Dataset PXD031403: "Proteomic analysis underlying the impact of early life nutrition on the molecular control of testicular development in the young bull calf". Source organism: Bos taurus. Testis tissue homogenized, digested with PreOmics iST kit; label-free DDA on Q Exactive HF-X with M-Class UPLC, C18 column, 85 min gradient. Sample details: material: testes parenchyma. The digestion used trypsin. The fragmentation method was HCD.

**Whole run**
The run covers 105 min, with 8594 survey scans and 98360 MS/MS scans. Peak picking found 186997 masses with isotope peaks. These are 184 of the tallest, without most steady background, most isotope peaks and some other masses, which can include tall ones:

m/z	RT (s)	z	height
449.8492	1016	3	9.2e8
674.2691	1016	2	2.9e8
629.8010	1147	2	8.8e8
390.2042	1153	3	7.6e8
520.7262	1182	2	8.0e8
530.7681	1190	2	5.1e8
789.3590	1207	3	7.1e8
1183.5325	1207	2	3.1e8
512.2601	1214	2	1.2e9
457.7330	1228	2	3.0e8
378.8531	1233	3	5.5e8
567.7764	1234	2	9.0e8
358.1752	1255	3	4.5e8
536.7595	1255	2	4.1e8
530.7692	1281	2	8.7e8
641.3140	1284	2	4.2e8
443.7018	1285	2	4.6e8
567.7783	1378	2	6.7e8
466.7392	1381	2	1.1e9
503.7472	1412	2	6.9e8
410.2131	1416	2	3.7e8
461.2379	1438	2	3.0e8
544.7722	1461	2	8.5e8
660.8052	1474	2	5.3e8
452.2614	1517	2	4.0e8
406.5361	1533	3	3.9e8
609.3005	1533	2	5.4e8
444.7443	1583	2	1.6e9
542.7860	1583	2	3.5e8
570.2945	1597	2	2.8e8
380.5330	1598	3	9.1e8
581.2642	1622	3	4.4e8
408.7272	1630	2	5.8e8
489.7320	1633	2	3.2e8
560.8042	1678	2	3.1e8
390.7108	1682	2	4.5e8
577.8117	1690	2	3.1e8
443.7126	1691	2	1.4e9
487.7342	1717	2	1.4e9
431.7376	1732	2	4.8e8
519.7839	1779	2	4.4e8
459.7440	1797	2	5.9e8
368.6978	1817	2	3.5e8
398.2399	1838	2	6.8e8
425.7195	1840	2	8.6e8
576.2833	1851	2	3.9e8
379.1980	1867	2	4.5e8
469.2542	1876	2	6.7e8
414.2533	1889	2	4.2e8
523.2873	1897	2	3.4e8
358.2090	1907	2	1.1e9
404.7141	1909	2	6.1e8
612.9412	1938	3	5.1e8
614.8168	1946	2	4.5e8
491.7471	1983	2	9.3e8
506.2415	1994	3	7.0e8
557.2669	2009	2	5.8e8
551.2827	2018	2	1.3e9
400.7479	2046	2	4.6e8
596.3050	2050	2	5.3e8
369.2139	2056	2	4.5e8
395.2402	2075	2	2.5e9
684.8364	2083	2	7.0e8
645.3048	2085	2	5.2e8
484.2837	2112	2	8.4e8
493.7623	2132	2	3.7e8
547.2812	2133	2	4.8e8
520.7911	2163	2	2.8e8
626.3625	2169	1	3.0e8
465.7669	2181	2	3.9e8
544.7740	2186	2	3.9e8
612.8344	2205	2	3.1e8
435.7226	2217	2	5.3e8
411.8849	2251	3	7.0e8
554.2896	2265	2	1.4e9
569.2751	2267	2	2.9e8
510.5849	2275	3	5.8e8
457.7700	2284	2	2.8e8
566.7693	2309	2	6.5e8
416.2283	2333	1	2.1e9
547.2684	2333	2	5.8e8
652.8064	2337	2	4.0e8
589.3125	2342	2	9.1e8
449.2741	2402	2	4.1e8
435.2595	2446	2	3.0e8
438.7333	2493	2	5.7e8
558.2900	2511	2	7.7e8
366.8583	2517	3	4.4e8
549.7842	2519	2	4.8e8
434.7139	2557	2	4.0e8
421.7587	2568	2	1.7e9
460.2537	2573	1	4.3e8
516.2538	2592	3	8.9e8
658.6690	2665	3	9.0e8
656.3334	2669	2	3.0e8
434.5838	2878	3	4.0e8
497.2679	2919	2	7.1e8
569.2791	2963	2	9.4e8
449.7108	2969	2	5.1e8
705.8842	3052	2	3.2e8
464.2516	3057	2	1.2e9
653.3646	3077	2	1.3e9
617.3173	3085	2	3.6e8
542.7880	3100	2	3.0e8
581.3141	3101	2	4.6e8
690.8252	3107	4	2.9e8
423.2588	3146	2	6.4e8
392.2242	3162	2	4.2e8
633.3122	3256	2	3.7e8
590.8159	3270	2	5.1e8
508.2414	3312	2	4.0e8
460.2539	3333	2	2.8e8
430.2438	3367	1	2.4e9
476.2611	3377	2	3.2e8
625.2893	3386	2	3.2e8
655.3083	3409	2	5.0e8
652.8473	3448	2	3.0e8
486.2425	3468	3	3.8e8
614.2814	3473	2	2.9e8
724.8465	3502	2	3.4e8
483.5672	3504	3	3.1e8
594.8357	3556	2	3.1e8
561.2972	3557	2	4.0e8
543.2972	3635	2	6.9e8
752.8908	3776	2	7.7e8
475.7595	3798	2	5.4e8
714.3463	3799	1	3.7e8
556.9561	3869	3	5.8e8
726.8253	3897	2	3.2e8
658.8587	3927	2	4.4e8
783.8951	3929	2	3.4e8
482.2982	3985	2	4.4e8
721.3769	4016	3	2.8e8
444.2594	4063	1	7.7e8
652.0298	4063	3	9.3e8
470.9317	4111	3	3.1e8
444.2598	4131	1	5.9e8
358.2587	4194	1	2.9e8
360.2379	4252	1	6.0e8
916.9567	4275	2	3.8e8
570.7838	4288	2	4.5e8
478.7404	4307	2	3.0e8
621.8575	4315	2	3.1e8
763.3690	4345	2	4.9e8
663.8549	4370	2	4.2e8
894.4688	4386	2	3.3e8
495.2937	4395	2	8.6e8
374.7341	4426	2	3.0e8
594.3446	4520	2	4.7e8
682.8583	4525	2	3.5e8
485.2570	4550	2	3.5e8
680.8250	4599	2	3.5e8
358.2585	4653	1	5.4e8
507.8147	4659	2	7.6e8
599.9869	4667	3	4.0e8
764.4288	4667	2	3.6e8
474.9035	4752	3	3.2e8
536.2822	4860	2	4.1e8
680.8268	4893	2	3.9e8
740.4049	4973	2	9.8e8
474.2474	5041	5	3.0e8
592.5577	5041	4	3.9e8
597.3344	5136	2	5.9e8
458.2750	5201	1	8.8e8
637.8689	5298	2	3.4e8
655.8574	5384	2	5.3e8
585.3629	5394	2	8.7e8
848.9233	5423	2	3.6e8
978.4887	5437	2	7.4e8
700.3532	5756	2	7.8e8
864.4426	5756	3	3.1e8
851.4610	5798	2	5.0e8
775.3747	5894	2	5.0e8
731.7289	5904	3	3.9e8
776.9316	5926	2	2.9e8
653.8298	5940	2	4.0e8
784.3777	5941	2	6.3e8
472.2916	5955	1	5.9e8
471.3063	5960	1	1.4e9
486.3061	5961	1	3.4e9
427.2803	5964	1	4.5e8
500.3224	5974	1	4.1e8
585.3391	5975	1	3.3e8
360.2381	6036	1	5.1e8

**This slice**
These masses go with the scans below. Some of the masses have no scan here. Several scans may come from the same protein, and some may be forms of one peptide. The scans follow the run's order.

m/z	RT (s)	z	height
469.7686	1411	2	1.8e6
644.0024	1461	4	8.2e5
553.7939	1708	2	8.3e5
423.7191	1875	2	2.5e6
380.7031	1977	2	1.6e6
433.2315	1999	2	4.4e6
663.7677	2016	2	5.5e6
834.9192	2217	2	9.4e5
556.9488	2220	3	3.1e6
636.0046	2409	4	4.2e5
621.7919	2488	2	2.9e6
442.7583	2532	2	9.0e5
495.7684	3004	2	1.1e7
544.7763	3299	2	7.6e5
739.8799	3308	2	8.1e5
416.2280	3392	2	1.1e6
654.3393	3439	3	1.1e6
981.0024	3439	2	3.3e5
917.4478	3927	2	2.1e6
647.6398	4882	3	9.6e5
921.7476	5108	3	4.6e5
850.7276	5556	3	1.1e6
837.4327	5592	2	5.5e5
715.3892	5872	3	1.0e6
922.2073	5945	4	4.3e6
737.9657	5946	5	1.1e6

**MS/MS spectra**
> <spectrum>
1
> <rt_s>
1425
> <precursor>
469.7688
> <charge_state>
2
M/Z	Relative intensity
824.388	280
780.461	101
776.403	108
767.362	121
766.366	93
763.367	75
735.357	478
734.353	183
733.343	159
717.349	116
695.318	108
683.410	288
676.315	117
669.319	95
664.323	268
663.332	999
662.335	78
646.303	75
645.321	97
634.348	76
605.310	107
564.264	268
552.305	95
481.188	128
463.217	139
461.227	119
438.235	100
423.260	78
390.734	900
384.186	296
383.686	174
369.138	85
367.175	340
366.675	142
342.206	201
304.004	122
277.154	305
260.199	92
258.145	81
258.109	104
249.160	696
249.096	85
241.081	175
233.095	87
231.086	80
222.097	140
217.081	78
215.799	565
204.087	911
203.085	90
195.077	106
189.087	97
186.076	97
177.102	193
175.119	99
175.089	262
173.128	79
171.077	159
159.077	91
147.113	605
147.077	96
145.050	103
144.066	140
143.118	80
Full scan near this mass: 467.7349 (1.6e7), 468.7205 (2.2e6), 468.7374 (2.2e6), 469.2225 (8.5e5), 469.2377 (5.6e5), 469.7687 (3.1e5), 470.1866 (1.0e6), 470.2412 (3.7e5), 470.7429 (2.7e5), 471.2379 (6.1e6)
Fragment assignments: -
Likeliest peptide: no reliable match

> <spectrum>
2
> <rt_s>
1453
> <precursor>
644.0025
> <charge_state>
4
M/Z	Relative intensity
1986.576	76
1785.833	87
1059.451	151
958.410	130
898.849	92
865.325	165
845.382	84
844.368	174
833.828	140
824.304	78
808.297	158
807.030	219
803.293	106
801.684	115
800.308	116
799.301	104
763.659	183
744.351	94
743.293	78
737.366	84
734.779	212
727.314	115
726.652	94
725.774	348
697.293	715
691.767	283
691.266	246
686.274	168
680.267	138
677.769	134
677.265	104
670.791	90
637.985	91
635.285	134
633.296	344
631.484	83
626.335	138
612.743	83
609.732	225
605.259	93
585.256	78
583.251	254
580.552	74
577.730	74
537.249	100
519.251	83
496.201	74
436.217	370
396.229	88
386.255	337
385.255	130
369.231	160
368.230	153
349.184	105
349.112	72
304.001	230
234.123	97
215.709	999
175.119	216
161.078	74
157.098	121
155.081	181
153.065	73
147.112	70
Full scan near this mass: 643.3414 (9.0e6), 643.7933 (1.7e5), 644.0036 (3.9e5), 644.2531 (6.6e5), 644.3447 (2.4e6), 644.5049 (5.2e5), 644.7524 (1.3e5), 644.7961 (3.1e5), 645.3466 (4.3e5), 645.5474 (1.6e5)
Fragment assignments:
y_1 175.12
y_3 349.18
y_4 436.22
y_5 583.25
y_6 697.29
y_7 844.37
y_8 958.41
y_11++ 686.27
y_13++ 743.29
b_2 155.08
b_8 727.31
b_16++ 808.30
b_17++ 865.33
b_23+++ 800.31
y_5-CH4SO 519.25
y_6-CH4SO 633.30
y_6-NH3 680.27
y_11-H2O++ 677.27
y_11-NH3++ 677.77
y_13-NH3++ 734.78
b_3-H2O 234.12
b_16-H2O++ 799.30
Likeliest peptide: GPPSHGGHMDDGGYSM(+31.99)NFNM(+15.99)SSSR
Assignment confidence: 0.30
Lower-ranked matches: GPPSHGGHM(+31.99)DDGGYSMNFNM(+15.99)SSSR (confidence 0.05); something else (confidence 0.65)
Too few site-determining ions to place the modification firmly.
Protein: RNA binding motif protein X-linked (RBMX, D3JUI8), if the peptide is right

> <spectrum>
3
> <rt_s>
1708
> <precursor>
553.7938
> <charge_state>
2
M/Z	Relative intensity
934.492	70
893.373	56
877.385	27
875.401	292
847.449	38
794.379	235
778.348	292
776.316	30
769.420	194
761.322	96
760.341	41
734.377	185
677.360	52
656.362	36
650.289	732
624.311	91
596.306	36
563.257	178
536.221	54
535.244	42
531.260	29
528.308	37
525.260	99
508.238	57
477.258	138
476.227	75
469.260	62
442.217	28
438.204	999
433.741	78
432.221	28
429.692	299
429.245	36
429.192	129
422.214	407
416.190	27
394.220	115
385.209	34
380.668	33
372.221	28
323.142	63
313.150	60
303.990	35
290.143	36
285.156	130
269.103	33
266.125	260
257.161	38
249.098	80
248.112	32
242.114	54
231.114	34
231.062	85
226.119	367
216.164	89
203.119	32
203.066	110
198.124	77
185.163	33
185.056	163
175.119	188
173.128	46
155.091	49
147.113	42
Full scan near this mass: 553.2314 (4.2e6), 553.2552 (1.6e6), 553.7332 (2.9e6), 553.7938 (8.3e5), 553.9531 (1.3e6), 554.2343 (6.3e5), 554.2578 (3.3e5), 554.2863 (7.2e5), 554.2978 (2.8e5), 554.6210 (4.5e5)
Fragment assignments:
y_1 175.12
y_6 677.36
y_7 734.38
y_8 847.45
y_9 934.49
b_3-H2O 242.11
Likeliest peptide: ATSLGSSQLSR
Assignment confidence: 0.90
Protein: Calpastatin (CAST, A0A3Q1LI46)

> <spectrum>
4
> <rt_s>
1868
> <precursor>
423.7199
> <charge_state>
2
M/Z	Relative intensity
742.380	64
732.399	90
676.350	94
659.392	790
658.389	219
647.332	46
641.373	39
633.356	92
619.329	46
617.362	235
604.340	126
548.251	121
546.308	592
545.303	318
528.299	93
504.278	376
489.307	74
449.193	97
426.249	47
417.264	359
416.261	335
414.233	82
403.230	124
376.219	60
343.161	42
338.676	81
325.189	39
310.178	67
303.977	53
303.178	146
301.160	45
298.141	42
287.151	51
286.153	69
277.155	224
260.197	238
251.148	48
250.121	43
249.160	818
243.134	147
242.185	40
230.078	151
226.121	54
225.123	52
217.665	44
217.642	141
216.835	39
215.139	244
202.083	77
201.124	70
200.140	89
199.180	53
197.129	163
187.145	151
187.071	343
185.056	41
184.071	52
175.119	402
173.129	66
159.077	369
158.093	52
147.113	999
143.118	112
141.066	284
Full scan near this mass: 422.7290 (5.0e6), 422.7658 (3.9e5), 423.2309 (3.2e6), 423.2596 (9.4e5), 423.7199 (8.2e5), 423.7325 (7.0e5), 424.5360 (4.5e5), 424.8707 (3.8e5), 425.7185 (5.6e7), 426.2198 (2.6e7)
Fragment assignments:
y_1 175.12
y_3 403.23
y_4 504.28
y_5 617.36
b_2 230.08
b_3 343.16
y_1-NH3 158.09
a_2 202.08
Likeliest peptide: NDLTLDR
Assignment confidence: 0.90
Protein: single-stranded DNA cytosine deaminase (APOBEC3H, F1MP61)

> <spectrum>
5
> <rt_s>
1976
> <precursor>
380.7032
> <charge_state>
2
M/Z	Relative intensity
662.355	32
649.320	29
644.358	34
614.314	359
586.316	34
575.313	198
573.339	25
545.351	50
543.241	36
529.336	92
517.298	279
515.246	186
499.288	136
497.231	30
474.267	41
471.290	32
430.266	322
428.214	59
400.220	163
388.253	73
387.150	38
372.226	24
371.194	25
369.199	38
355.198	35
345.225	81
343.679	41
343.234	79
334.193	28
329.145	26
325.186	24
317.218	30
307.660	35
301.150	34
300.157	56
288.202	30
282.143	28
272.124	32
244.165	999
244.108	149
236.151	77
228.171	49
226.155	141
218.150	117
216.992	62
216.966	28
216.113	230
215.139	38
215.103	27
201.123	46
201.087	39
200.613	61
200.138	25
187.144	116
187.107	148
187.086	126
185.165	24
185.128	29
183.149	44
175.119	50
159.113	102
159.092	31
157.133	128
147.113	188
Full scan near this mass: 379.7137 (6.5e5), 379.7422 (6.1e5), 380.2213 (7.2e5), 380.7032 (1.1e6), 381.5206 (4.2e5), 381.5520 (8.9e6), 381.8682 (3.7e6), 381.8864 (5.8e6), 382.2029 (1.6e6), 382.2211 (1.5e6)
Fragment assignments:
y_1 147.11
y_2 218.15
y_3 317.22
y_4 388.25
y_5 517.30
b_2 244.11
y_2-H2O 200.14
y_2-NH3 201.12
y_5-H2O 499.29
y_6-NH3++ 343.68
a_2 216.11
internal EAV-H2O 282.14
internal EAV 300.16
internal EAVA 371.19
imm. W 159.09
Likeliest peptide: GWEAVAK
Assignment confidence: 0.95
Protein: Single-strand selective monofunctional uracil DNA glycosylase (SMUG1, Q59I47)
Apparently also in the isolation window: VKGDVDVSVPK (3+), giving b_2 228.17, y_2 244.17, y_3 343.23, b_4 400.22, y_4 430.27, y_5 529.34, b_6 614.31, y_6 644.36

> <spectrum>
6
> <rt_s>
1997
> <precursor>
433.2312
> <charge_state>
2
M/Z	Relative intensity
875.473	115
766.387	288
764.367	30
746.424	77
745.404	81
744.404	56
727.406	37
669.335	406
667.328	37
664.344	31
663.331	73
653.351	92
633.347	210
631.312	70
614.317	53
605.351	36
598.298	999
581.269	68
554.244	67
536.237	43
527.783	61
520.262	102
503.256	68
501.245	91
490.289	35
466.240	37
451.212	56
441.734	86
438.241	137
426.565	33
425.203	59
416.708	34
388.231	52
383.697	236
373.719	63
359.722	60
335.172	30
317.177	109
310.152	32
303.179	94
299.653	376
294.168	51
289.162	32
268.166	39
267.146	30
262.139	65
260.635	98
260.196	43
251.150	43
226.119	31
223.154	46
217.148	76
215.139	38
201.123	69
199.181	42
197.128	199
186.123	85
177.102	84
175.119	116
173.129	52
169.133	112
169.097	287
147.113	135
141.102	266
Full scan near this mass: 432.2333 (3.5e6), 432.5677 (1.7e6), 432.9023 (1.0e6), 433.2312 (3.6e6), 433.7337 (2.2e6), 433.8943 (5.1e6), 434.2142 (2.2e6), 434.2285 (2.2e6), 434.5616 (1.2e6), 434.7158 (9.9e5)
Fragment assignments:
y_1 175.12
y_3 501.25
y_4 598.30
y_4++ 299.65
y_5 669.34
y_5++ 335.17
y_6 766.39
y_6++ 383.70
b_2 197.13
b_3 268.17
y_4-NH3 581.27
a_2 169.13
internal PA-CO 141.10
internal PA 169.10
Likeliest peptide: VPAPYYR
Assignment confidence: 0.99
Protein: single-stranded DNA cytosine deaminase (APOBEC3H, F1MP61)
Apparently also in the isolation window: HRPELIEYDK (3+), giving y_1 147.11, y_2 262.14, b_2 294.17, y_3 425.20, b_4 520.26, y_4 554.24, b_5 633.35, y_5 667.33, b_7 875.47

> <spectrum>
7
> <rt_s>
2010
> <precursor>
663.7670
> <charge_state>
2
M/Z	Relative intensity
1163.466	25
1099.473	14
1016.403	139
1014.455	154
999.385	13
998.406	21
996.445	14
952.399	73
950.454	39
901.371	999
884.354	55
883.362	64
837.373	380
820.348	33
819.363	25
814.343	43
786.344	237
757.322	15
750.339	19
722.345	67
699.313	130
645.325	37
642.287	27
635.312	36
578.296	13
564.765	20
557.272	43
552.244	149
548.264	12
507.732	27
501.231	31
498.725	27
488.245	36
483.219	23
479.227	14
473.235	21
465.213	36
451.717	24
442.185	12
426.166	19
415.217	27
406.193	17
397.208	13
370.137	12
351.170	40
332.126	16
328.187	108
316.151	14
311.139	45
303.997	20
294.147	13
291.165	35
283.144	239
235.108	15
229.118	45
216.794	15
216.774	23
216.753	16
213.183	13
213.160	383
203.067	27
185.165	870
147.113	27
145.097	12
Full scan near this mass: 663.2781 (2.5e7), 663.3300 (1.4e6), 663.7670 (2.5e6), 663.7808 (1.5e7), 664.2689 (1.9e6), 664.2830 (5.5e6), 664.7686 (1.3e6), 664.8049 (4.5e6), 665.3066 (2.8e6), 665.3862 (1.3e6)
Fragment assignments:
y_1 147.11
y_4 479.23
y_5 642.29
y_6 757.32
y_7 814.34
y_8 901.37
y_9 1016.40
y_10 1163.47
b_2 311.14
b_3 426.17
y_5-CH4SO 578.30
y_7-CH4SO 750.34
y_8-CH4SO 837.37
y_8-H2O 883.36
y_8-H2O++ 442.19
y_9-CH4SO 952.40
y_10-CH4SO 1099.47
a_2 283.14
Likeliest peptide: YFDSGDYNM(+15.99)AK
Assignment confidence: 0.99
Protein: Alpha-endosulfine (ENSA, P68210) (or a close relative)

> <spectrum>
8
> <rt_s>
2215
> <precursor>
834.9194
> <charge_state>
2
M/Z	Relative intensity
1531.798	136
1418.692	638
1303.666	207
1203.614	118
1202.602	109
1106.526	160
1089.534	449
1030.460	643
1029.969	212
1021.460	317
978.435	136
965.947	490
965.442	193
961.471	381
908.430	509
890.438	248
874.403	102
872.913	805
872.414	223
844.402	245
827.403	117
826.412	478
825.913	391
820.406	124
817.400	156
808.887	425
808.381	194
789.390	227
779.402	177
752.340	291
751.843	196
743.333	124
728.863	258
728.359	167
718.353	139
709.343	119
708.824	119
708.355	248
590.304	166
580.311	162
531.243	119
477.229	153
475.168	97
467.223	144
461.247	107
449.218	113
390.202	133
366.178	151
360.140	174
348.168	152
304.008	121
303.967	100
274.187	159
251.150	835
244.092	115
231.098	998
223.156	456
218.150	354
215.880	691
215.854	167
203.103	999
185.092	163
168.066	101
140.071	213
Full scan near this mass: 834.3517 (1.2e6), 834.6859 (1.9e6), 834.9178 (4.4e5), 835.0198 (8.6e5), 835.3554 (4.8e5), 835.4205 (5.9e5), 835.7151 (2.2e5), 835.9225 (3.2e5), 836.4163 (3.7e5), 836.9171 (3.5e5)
Fragment assignments:
y_3 390.20
y_4 461.25
y_6 718.35
y_7 789.39
y_8 890.44
y_9 961.47
y_10 1089.53
y_11 1202.60
y_12 1303.67
y_13 1418.69
y_14 1531.80
b_2 251.15
b_3 366.18
b_4 467.22
b_5 580.31
b_6 708.36
b_7 779.40
y_8-H2O 872.41
b_3-H2O 348.17
b_4-H2O 449.22
a_2 223.16
p-H2O++ 825.91
p-NH3++ 826.41
y_11 M+1 1203.61
Likeliest peptide: HLDTLQATAQEAQSR
Assignment confidence: 0.99
Protein: Dehydrogenase/reductase (SDR family) member 1 (DHRS1, Q2KIS4)

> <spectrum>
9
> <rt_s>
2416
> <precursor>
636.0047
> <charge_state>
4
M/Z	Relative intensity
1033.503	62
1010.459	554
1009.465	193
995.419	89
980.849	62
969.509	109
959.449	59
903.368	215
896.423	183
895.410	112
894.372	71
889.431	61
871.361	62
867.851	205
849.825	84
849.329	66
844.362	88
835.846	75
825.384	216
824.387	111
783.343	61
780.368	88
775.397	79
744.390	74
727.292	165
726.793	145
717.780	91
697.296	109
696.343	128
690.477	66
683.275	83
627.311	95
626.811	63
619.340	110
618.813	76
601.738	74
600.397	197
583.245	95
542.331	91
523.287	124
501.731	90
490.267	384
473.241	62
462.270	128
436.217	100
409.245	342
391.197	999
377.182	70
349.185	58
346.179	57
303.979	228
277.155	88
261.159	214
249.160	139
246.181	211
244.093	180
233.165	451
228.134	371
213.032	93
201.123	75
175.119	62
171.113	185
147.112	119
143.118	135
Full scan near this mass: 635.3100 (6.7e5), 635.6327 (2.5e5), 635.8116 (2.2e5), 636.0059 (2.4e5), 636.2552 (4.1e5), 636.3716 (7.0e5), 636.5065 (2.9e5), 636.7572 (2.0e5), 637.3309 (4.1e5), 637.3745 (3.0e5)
Fragment assignments:
y_1 175.12
y_3 349.19
y_4 436.22
y_5 583.25
y_6 697.30
y_7 844.36
y_13++ 727.29
b_13++ 601.74
b_14++ 683.28
b_15++ 726.79
b_17++ 849.33
y_7-CH4SO 780.37
b_15-H2O++ 717.78
b_17++ M+1 849.83
Likeliest peptide: GPPSHGGHMDDGGYSMNFNM(+15.99)SSSR
Assignment confidence: 0.90
Protein: RNA binding motif protein X-linked (RBMX, D3JUI8)

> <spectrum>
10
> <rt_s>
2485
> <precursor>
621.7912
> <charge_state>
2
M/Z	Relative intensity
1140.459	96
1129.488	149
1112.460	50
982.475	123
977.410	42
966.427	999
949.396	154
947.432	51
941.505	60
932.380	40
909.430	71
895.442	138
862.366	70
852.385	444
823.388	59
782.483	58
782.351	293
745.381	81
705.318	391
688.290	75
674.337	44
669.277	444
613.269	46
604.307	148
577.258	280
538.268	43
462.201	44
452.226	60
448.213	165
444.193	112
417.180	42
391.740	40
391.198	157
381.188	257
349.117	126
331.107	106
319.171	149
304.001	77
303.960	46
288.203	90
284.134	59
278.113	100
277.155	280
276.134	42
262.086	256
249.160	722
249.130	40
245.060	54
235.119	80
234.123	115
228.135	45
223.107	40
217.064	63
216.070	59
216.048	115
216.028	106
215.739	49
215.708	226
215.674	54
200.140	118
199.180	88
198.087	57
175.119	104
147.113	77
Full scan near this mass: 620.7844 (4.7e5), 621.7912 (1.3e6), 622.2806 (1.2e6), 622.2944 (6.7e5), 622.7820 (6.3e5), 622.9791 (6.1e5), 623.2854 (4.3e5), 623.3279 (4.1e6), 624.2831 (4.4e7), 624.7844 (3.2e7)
Fragment assignments:
y_1 175.12
y_3 319.17
y_4 448.21
y_5 577.26
y_6 705.32
y_7 852.39
y_8 966.43
y_9 1129.49
b_2 277.16
b_3 391.20
b_4 538.27
y_6-NH3 688.29
y_8-NH3 949.40
y_9-NH3 1112.46
a_2 249.16
internal FQ 276.13
internal YN 278.11
Likeliest peptide: LYNFQEEGSR
Assignment confidence: 0.99
Protein: single-stranded DNA cytosine deaminase (APOBEC3H, F1MP61)

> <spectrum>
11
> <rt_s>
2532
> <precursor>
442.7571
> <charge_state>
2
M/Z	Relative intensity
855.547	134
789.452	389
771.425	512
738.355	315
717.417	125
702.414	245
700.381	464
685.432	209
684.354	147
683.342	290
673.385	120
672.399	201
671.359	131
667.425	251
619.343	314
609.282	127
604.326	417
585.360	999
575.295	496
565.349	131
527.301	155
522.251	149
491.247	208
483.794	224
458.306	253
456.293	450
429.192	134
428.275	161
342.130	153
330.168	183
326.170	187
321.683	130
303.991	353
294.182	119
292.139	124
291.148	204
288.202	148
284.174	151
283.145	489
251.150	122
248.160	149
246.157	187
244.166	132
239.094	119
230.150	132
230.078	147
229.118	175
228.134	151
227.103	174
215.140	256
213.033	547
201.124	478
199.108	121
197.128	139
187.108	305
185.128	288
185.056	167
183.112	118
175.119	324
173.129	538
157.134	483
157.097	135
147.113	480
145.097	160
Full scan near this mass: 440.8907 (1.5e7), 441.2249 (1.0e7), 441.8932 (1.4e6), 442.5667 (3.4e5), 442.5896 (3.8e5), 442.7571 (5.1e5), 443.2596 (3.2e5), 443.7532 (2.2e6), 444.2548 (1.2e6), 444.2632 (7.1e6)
Fragment assignments:
y_1 147.11
y_5 585.36
y_6 700.38
y_7 771.43
b_2 185.13
a_2 157.13
internal PEV 326.17
internal DPE 342.13
Likeliest peptide: LADPEVLK
Assignment confidence: 0.95
Protein: CCR4-NOT transcription complex subunit 4 (CNOT4, A0A3Q1N546)

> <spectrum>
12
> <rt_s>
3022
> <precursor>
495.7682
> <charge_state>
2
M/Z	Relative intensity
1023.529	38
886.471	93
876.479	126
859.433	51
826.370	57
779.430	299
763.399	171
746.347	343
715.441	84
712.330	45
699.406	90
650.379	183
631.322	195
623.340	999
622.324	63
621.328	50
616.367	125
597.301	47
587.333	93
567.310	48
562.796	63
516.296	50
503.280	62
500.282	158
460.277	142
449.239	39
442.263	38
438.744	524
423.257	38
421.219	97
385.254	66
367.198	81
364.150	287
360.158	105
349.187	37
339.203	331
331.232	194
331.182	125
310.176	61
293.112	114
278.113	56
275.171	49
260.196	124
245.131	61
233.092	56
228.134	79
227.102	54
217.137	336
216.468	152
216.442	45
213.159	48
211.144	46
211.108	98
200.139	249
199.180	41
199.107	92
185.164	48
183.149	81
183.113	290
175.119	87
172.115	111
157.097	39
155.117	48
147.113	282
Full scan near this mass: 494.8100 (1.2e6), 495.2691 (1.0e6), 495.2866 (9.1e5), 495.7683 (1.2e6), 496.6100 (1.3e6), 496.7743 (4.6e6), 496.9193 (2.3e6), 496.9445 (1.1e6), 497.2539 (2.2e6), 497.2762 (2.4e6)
Fragment assignments:
y_1 147.11
y_2 275.17
y_4 503.28
y_5 616.37
y_6 763.40
y_7 876.48
y_7++ 438.74
b_2 228.13
y_6-CH4SO 699.41
b_2-NH3 211.11
a_2 200.14
Likeliest peptide: NLM(+15.99)IDIQK
Assignment confidence: 0.98
Protein: Cell adhesion molecule 1 (CADM1, A0AAA9SW30)

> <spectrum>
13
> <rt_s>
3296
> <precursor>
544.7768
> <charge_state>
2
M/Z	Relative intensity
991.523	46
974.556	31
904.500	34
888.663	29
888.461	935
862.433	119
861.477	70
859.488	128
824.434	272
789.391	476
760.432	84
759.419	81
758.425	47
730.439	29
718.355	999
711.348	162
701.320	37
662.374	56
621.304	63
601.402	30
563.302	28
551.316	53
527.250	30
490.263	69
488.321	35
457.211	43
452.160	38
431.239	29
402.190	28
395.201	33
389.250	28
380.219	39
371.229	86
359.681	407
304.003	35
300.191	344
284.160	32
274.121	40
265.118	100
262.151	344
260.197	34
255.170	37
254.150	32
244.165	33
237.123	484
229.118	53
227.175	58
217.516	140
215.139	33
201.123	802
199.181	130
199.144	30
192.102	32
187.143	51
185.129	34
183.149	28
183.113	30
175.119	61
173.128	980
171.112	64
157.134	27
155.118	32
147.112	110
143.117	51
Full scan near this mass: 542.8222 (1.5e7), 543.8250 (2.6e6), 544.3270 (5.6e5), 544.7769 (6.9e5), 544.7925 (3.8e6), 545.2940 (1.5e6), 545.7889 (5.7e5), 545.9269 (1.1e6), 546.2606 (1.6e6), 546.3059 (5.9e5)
Fragment assignments:
y_1 147.11
y_2 260.20
y_4 551.32
y_5 711.35
y_6 824.43
b_2 265.12
y_3-NH3 371.23
a_2 237.12
Likeliest peptide: TYLC(+57.02)YQLK
Assignment confidence: 0.90
Protein: single-stranded DNA cytosine deaminase (APOBEC3H, F1MP61)
Apparently also in the isolation window: TVVAPMLDSR (2+), giving y_1 175.12, b_2 201.12, y_2 262.15, b_3 300.19, y_4 490.26, y_5 621.30, y_6 718.36, y_7 789.39, y_8 888.46

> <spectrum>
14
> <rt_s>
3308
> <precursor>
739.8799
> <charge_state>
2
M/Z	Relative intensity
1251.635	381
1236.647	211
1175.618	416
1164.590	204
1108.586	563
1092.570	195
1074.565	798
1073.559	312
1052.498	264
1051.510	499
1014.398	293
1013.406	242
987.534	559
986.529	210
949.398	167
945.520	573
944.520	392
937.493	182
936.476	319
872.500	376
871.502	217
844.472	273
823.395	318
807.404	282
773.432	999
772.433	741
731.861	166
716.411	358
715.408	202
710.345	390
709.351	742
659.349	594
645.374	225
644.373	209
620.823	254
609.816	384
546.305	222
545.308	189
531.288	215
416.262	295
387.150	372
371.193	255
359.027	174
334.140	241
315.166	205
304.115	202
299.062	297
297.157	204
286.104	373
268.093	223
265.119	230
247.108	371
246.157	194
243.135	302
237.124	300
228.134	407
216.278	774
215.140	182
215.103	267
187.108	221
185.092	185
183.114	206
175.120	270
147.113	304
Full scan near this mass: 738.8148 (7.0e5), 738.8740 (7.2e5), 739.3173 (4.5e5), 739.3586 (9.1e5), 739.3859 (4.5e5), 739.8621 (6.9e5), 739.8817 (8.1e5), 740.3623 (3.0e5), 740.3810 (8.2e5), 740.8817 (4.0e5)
Fragment assignments:
y_1 147.11
y_6 709.35
y_7 823.40
y_8 936.48
y_9 1051.51
y_10 1164.59
b_2 228.13
b_3 315.17
b_3-H2O 297.16
Likeliest peptide: INSLDLNPSQSYK
Assignment confidence: 0.99
Protein: single-stranded DNA cytosine deaminase (APOBEC3H, F1MP61)

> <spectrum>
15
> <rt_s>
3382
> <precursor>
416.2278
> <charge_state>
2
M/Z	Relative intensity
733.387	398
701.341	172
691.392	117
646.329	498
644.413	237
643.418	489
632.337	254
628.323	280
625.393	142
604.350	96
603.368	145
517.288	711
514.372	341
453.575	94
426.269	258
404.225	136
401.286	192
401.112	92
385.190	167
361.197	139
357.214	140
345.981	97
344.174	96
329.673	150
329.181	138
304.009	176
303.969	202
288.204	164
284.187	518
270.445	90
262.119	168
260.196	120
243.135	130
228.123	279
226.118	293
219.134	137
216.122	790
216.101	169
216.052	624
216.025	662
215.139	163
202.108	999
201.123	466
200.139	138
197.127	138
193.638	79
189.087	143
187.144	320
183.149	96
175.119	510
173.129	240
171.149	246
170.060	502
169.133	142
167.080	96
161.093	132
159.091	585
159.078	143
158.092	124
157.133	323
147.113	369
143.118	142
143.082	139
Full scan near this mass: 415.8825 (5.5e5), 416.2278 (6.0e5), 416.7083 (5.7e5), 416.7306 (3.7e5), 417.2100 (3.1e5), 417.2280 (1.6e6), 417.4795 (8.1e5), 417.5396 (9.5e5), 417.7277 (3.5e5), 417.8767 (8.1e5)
Fragment assignments:
y_1 175.12
y_2 361.20
y_4 517.29
b_2 201.12
y_1-NH3 158.09
y_2-NH3 344.17
a_2 173.13
imm. W 159.09
Likeliest peptide: TVNGVWR
Assignment confidence: 0.50
Lower-ranked matches: something else (confidence 0.50)
Protein: Gse1 coiled-coil protein (GSE1, A0AAA9TBA2), if the peptide is right

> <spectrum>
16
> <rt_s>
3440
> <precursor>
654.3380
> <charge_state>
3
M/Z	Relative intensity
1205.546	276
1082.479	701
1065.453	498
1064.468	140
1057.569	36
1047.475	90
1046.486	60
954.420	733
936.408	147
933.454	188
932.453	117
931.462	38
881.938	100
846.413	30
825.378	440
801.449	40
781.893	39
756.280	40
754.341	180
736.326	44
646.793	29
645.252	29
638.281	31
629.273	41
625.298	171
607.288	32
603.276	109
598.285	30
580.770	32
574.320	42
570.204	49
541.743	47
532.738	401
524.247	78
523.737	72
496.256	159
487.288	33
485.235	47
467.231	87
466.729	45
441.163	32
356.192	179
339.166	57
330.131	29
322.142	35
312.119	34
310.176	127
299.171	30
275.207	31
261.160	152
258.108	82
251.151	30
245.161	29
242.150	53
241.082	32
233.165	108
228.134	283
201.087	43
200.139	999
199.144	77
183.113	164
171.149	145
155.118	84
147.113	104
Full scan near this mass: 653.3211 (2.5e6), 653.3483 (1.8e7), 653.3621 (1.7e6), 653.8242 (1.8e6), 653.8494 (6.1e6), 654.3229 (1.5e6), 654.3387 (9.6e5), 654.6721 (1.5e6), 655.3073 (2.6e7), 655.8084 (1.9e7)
Fragment assignments:
y_1 147.11
y_2 275.21
y_4 487.29
y_5 574.32
y_7 801.45
y_15++ 781.89
y_16++ 846.41
y_17++ 881.94
y_18++ 931.46
b_2 199.14
b_11 1047.48
a_2 171.15
Likeliest peptide: VVAEGFDSANGINISPDKK
Assignment confidence: 0.90
Protein: Serum paraoxonase/arylesterase 2 (PON2, Q58DS7)
Apparently also in the isolation window: NLQEAEEWYK (2+), giving b_2 228.13, y_2 310.18, b_3 356.19, b_4 485.24, y_3 496.26, y_4 625.30, y_5 754.34, y_6 825.38, y_7 954.42, y_8 1082.48

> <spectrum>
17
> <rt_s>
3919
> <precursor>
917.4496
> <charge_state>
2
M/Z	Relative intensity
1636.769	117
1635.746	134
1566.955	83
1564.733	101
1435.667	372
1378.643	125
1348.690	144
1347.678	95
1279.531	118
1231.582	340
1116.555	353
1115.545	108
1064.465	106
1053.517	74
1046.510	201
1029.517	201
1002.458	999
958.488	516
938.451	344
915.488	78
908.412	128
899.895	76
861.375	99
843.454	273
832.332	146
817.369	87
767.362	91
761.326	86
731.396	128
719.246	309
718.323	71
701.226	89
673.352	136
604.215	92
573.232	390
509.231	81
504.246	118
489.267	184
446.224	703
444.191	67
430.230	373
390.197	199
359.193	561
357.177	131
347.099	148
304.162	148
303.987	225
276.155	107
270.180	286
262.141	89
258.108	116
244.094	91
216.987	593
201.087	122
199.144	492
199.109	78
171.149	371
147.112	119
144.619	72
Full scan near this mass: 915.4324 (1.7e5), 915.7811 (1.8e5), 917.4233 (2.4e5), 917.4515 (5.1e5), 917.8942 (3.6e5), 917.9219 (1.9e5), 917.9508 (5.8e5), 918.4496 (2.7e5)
Fragment assignments:
y_1 147.11
y_2 262.14
y_3 359.19
y_4 446.22
y_6 673.35
y_8 843.45
y_9 958.49
y_10 1029.52
y_11 1116.56
y_12 1231.58
y_13 1378.64
y_14 1435.67
y_15 1564.73
y_16 1635.75
b_2 199.14
b_3 270.18
a_2 171.15
internal AE 201.09
internal AN(+0.98)G 244.09
internal AEG 258.11
internal VAEG 357.18
Likeliest peptide: VVAEGFDSAN(+0.98)GINISPDK
Assignment confidence: 0.99
Protein: Serum paraoxonase/arylesterase 2 (PON2, Q58DS7)

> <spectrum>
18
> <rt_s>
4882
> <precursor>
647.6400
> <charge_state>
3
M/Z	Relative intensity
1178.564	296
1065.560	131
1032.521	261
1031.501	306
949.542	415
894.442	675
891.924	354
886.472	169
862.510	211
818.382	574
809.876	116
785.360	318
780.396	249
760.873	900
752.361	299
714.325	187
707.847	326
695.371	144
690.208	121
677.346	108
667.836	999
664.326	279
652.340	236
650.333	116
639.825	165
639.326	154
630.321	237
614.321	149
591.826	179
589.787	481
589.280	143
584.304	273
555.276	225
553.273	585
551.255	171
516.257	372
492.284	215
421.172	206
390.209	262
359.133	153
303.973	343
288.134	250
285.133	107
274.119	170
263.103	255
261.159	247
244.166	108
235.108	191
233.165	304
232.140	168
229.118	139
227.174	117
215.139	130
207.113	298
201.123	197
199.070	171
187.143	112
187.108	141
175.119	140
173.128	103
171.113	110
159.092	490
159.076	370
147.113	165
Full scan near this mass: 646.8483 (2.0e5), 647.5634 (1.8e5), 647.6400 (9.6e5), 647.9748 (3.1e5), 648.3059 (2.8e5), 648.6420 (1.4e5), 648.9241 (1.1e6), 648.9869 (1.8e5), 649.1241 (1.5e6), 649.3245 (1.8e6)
Fragment assignments:
y_1 175.12
y_4 390.21
y_5 553.27
y_6 652.34
y_7 780.40
y_8 894.44
y_9 1031.50
y_9++ 516.26
y_10 1178.56
y_10++ 589.79
y_11++ 639.33
y_12++ 667.84
y_13++ 760.87
y_14++ 818.38
y_15++ 891.92
b_2 159.08
b_4 421.17
y_11-H2O++ 630.32
y_13-NH3++ 752.36
y_14-NH3++ 809.88
b_3-H2O 288.13
internal SF-CO 207.11
internal SF 235.11
internal FD 263.10
internal FH 285.13
internal DWG 359.13
imm. W 159.09
y_11++ M+1 639.83
Likeliest peptide: ASFDWGVFHNQVYGGTR
Assignment confidence: 0.99
Protein: single-stranded DNA cytosine deaminase (APOBEC3H, F1MP61)
Apparently also in the isolation window: AHDGGIYAISWSPDSTHLLSASGDK (4+), giving y_1 147.11, b_6 551.26, y_7 677.35, b_7 714.33, b_8 785.36

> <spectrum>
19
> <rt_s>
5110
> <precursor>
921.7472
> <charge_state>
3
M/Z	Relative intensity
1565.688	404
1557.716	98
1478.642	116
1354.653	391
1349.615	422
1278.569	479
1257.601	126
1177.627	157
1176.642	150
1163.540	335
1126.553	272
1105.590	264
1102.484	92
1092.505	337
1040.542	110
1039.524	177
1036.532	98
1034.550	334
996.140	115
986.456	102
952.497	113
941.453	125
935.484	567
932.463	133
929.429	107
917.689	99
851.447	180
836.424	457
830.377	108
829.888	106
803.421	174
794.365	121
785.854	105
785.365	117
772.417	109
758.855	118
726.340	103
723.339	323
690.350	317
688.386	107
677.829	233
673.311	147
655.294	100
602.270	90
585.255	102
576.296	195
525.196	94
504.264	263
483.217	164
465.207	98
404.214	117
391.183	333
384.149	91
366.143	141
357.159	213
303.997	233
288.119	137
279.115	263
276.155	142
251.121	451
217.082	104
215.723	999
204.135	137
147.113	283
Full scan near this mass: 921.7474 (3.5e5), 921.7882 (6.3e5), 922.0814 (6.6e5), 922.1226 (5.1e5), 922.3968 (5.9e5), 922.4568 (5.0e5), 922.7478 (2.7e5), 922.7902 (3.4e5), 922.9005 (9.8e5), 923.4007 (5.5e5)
Fragment assignments:
y_1 147.11
y_2 204.14
y_6 688.39
y_7 851.45
y_8 952.50
y_9 1039.52
y_10 1126.55
y_11 1257.60
y_12 1354.65
y_12++ 677.83
y_17++ 941.45
y_8-NH3 935.48
y_13-H2O++ 726.34
a_2 217.08
Likeliest peptide: EDNTTYTGPEVSDPMSSTYIEELGK
Assignment confidence: 0.90
Protein: Calpastatin (CAST, A0A3Q1LI46)
Apparently also in the isolation window: MFSEADAC(+57.02)ELWIDEK (2+), giving y_2 276.16, b_2 279.12, y_3 391.18, y_4 504.26, y_8 1092.51, y_9 1163.54, y_10 1278.57, y_12 1478.64

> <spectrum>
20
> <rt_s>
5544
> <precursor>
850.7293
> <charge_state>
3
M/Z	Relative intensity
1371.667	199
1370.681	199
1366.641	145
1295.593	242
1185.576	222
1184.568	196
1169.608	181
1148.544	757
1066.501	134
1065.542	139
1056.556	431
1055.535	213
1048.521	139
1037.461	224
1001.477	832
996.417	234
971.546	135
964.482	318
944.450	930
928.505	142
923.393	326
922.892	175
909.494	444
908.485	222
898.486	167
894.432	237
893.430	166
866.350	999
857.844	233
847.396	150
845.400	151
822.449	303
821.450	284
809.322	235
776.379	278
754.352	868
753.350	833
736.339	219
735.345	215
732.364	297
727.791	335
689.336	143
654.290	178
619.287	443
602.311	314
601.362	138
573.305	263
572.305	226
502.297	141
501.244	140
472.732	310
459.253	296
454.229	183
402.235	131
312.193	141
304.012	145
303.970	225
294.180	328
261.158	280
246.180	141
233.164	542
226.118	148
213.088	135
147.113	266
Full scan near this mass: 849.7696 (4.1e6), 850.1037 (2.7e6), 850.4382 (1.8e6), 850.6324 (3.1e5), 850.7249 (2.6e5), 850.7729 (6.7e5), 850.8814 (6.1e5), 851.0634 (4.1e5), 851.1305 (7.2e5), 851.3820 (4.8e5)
Fragment assignments:
y_1 147.11
y_6 602.31
y_7 689.34
y_8 776.38
y_10 1037.46
b_9 893.43
b_10 964.48
b_14 1366.64
Likeliest peptide: PLGPNDAIDALSSDFTC(+57.02)SSPTADAK
Assignment confidence: 0.80
Lower-ranked matches: something else (confidence 0.20)
Protein: Calpastatin (CAST, A0A3Q1LI46), if the peptide is right

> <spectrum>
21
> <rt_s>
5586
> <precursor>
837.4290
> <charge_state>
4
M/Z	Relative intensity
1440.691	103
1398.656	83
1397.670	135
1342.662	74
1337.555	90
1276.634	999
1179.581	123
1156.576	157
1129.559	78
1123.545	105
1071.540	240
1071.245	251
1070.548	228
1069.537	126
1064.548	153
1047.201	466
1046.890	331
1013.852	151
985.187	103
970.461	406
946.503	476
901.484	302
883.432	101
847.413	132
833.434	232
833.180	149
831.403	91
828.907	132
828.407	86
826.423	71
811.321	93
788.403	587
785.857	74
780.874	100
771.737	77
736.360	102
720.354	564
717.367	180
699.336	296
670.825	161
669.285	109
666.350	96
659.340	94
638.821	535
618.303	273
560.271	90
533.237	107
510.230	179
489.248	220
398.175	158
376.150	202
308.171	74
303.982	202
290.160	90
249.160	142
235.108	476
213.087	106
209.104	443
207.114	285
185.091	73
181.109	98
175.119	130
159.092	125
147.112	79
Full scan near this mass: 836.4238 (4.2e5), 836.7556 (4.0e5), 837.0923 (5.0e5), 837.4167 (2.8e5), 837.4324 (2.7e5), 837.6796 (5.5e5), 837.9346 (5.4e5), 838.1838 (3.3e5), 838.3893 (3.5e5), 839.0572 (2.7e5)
Fragment assignments: -
Likeliest peptide: unidentified
Seems to contain ions of: LYGPSSVSFAEDFVR (2+), giving y_1 175.12, y_6 736.36, y_7 883.43, y_8 970.46, y_9 1069.54, y_13 1397.67

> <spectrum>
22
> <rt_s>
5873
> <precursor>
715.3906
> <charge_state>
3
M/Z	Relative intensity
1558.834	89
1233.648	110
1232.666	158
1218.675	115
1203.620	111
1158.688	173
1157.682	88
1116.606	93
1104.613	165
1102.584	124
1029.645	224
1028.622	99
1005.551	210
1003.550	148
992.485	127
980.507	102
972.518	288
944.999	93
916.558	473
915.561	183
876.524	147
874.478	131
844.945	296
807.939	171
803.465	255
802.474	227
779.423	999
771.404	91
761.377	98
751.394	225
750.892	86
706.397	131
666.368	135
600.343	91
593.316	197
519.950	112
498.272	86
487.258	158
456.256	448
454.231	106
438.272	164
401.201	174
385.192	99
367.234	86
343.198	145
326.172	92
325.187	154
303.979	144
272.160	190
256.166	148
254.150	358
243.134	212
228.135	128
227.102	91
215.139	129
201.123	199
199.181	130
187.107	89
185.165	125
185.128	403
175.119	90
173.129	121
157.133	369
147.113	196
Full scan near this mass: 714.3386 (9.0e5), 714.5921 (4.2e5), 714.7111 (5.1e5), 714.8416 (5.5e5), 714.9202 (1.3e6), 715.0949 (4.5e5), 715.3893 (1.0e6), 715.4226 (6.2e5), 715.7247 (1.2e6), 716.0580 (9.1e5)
Fragment assignments:
y_1 175.12
y_4 456.26
y_5 593.32
y_6 706.40
y_9 1005.55
y_10 1104.61
y_11 1232.67
y_12++ 666.37
y_14++ 779.42
y_17++ 945.00
y_18++ 980.51
b_2 185.13
b_3 256.17
b_4 343.20
b_16++ 844.95
b_4-H2O 325.19
b_5-H2O 438.27
a_2 157.13
internal LAS-H2O 254.15
internal LAS 272.16
internal PEV 326.17
internal PEVQ 454.23
Likeliest peptide: ALASLMPEVQVEGLLHPSPR
Assignment confidence: 0.99
Protein: Single-strand selective monofunctional uracil DNA glycosylase (SMUG1, Q59I47)

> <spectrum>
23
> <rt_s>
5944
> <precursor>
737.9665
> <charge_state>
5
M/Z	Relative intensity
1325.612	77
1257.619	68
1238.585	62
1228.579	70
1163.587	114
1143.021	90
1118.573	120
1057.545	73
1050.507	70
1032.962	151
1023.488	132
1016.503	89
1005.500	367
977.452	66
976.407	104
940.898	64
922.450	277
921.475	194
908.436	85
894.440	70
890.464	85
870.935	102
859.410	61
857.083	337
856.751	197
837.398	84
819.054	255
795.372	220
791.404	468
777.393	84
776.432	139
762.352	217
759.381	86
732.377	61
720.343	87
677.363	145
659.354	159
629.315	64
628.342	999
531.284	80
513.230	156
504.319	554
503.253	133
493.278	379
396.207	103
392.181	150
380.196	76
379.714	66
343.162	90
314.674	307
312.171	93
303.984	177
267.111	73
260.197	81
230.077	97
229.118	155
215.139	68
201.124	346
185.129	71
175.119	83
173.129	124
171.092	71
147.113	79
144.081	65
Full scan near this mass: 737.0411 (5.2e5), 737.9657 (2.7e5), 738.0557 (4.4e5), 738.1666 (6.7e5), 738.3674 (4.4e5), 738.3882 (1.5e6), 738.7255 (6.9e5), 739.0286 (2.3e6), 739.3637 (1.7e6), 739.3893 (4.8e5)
Fragment assignments:
y_1 147.11
y_2 260.20
y_4 504.32
y_8 1016.50
y_14++ 859.41
y_19++ 1143.02
y_19+++ 762.35
y_20+++ 795.37
y_21+++ 819.05
y_22+++ 856.75
y_23+++ 894.44
b_2 267.11
b_3 380.20
b_4 493.28
b_6 677.36
b_7 776.43
b_8 890.46
b_9 1005.50
b_9++ 503.25
b_10 1118.57
b_6-H2O 659.35
b_7-H2O++ 379.71
b_19-H2O++ 1057.55
internal NDI 343.16
internal PSVND 513.23
y_22+++ M+1 857.08
Likeliest peptide: HELLPSVNDIIAVGPEHFYATNDHYFSDPFLK
Assignment confidence: 0.99
Protein: Serum paraoxonase/arylesterase 2 (PON2, Q58DS7)

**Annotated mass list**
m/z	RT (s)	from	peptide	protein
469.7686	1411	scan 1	no label	-
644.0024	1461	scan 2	GPPSHGGHMDDGGYSM(+31.99)NFNM(+15.99)SSSR (only a guess)	RBMX, if the peptide is right
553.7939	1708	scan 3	ATSLGSSQLSR	CAST
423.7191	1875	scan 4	NDLTLDR	APOBEC3H
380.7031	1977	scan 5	GWEAVAK	SMUG1
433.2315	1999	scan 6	VPAPYYR	APOBEC3H
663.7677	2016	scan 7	YFDSGDYNM(+15.99)AK	ENSA (or a close relative)
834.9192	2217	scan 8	HLDTLQATAQEAQSR	DHRS1
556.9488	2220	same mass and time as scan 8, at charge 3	HLDTLQATAQEAQSR	DHRS1
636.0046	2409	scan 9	GPPSHGGHMDDGGYSMNFNM(+15.99)SSSR	RBMX
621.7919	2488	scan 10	LYNFQEEGSR	APOBEC3H
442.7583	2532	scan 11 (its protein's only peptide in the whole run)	LADPEVLK	CNOT4 (rests on one peptide)
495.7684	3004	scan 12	NLM(+15.99)IDIQK	CADM1
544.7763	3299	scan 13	TYLC(+57.02)YQLK	APOBEC3H
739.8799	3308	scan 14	INSLDLNPSQSYK	APOBEC3H
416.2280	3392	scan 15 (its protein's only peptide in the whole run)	TVNGVWR (uncertain)	GSE1, if the peptide is right (rests on one peptide)
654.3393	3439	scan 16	VVAEGFDSANGINISPDKK	PON2
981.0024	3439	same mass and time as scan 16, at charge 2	VVAEGFDSANGINISPDKK	PON2
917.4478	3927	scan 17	VVAEGFDSAN(+0.98)GINISPDK	PON2
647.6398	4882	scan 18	ASFDWGVFHNQVYGGTR	APOBEC3H
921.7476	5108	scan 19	EDNTTYTGPEVSDPMSSTYIEELGK	CAST
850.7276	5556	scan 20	PLGPNDAIDALSSDFTC(+57.02)SSPTADAK (uncertain)	CAST, if the peptide is right
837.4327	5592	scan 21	no label	-
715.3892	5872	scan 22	ALASLMPEVQVEGLLHPSPR	SMUG1
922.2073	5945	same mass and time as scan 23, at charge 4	HELLPSVNDIIAVGPEHFYATNDHYFSDPFLK	PON2
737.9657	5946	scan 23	HELLPSVNDIIAVGPEHFYATNDHYFSDPFLK	PON2

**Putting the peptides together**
- Scans 3 and 19: 2 peptides of Calpastatin (CAST, A0A3Q1LI46). These scans cover residues 96-106 and 304-328 of its 848 residues. Scan 20 may belong here too.
- Scans 4, 6, 10, 13, 14 and 18: 6 peptides of single-stranded DNA cytosine deaminase (APOBEC3H, F1MP61). These scans cover residues 60-76, 135-144, 223-229, 232-239, 242-248 and 266-278 of its 384 residues.
- Scans 5 and 22: 2 peptides of Single-strand selective monofunctional uracil DNA glycosylase (SMUG1, Q59I47). These scans cover residues 226-245 and 252-258 of its 272 residues.
- Scans 16, 17 and 23: 3 peptides of Serum paraoxonase/arylesterase 2 (PON2, Q58DS7). These scans cover residues 160-191 and 214-232 of its 354 residues.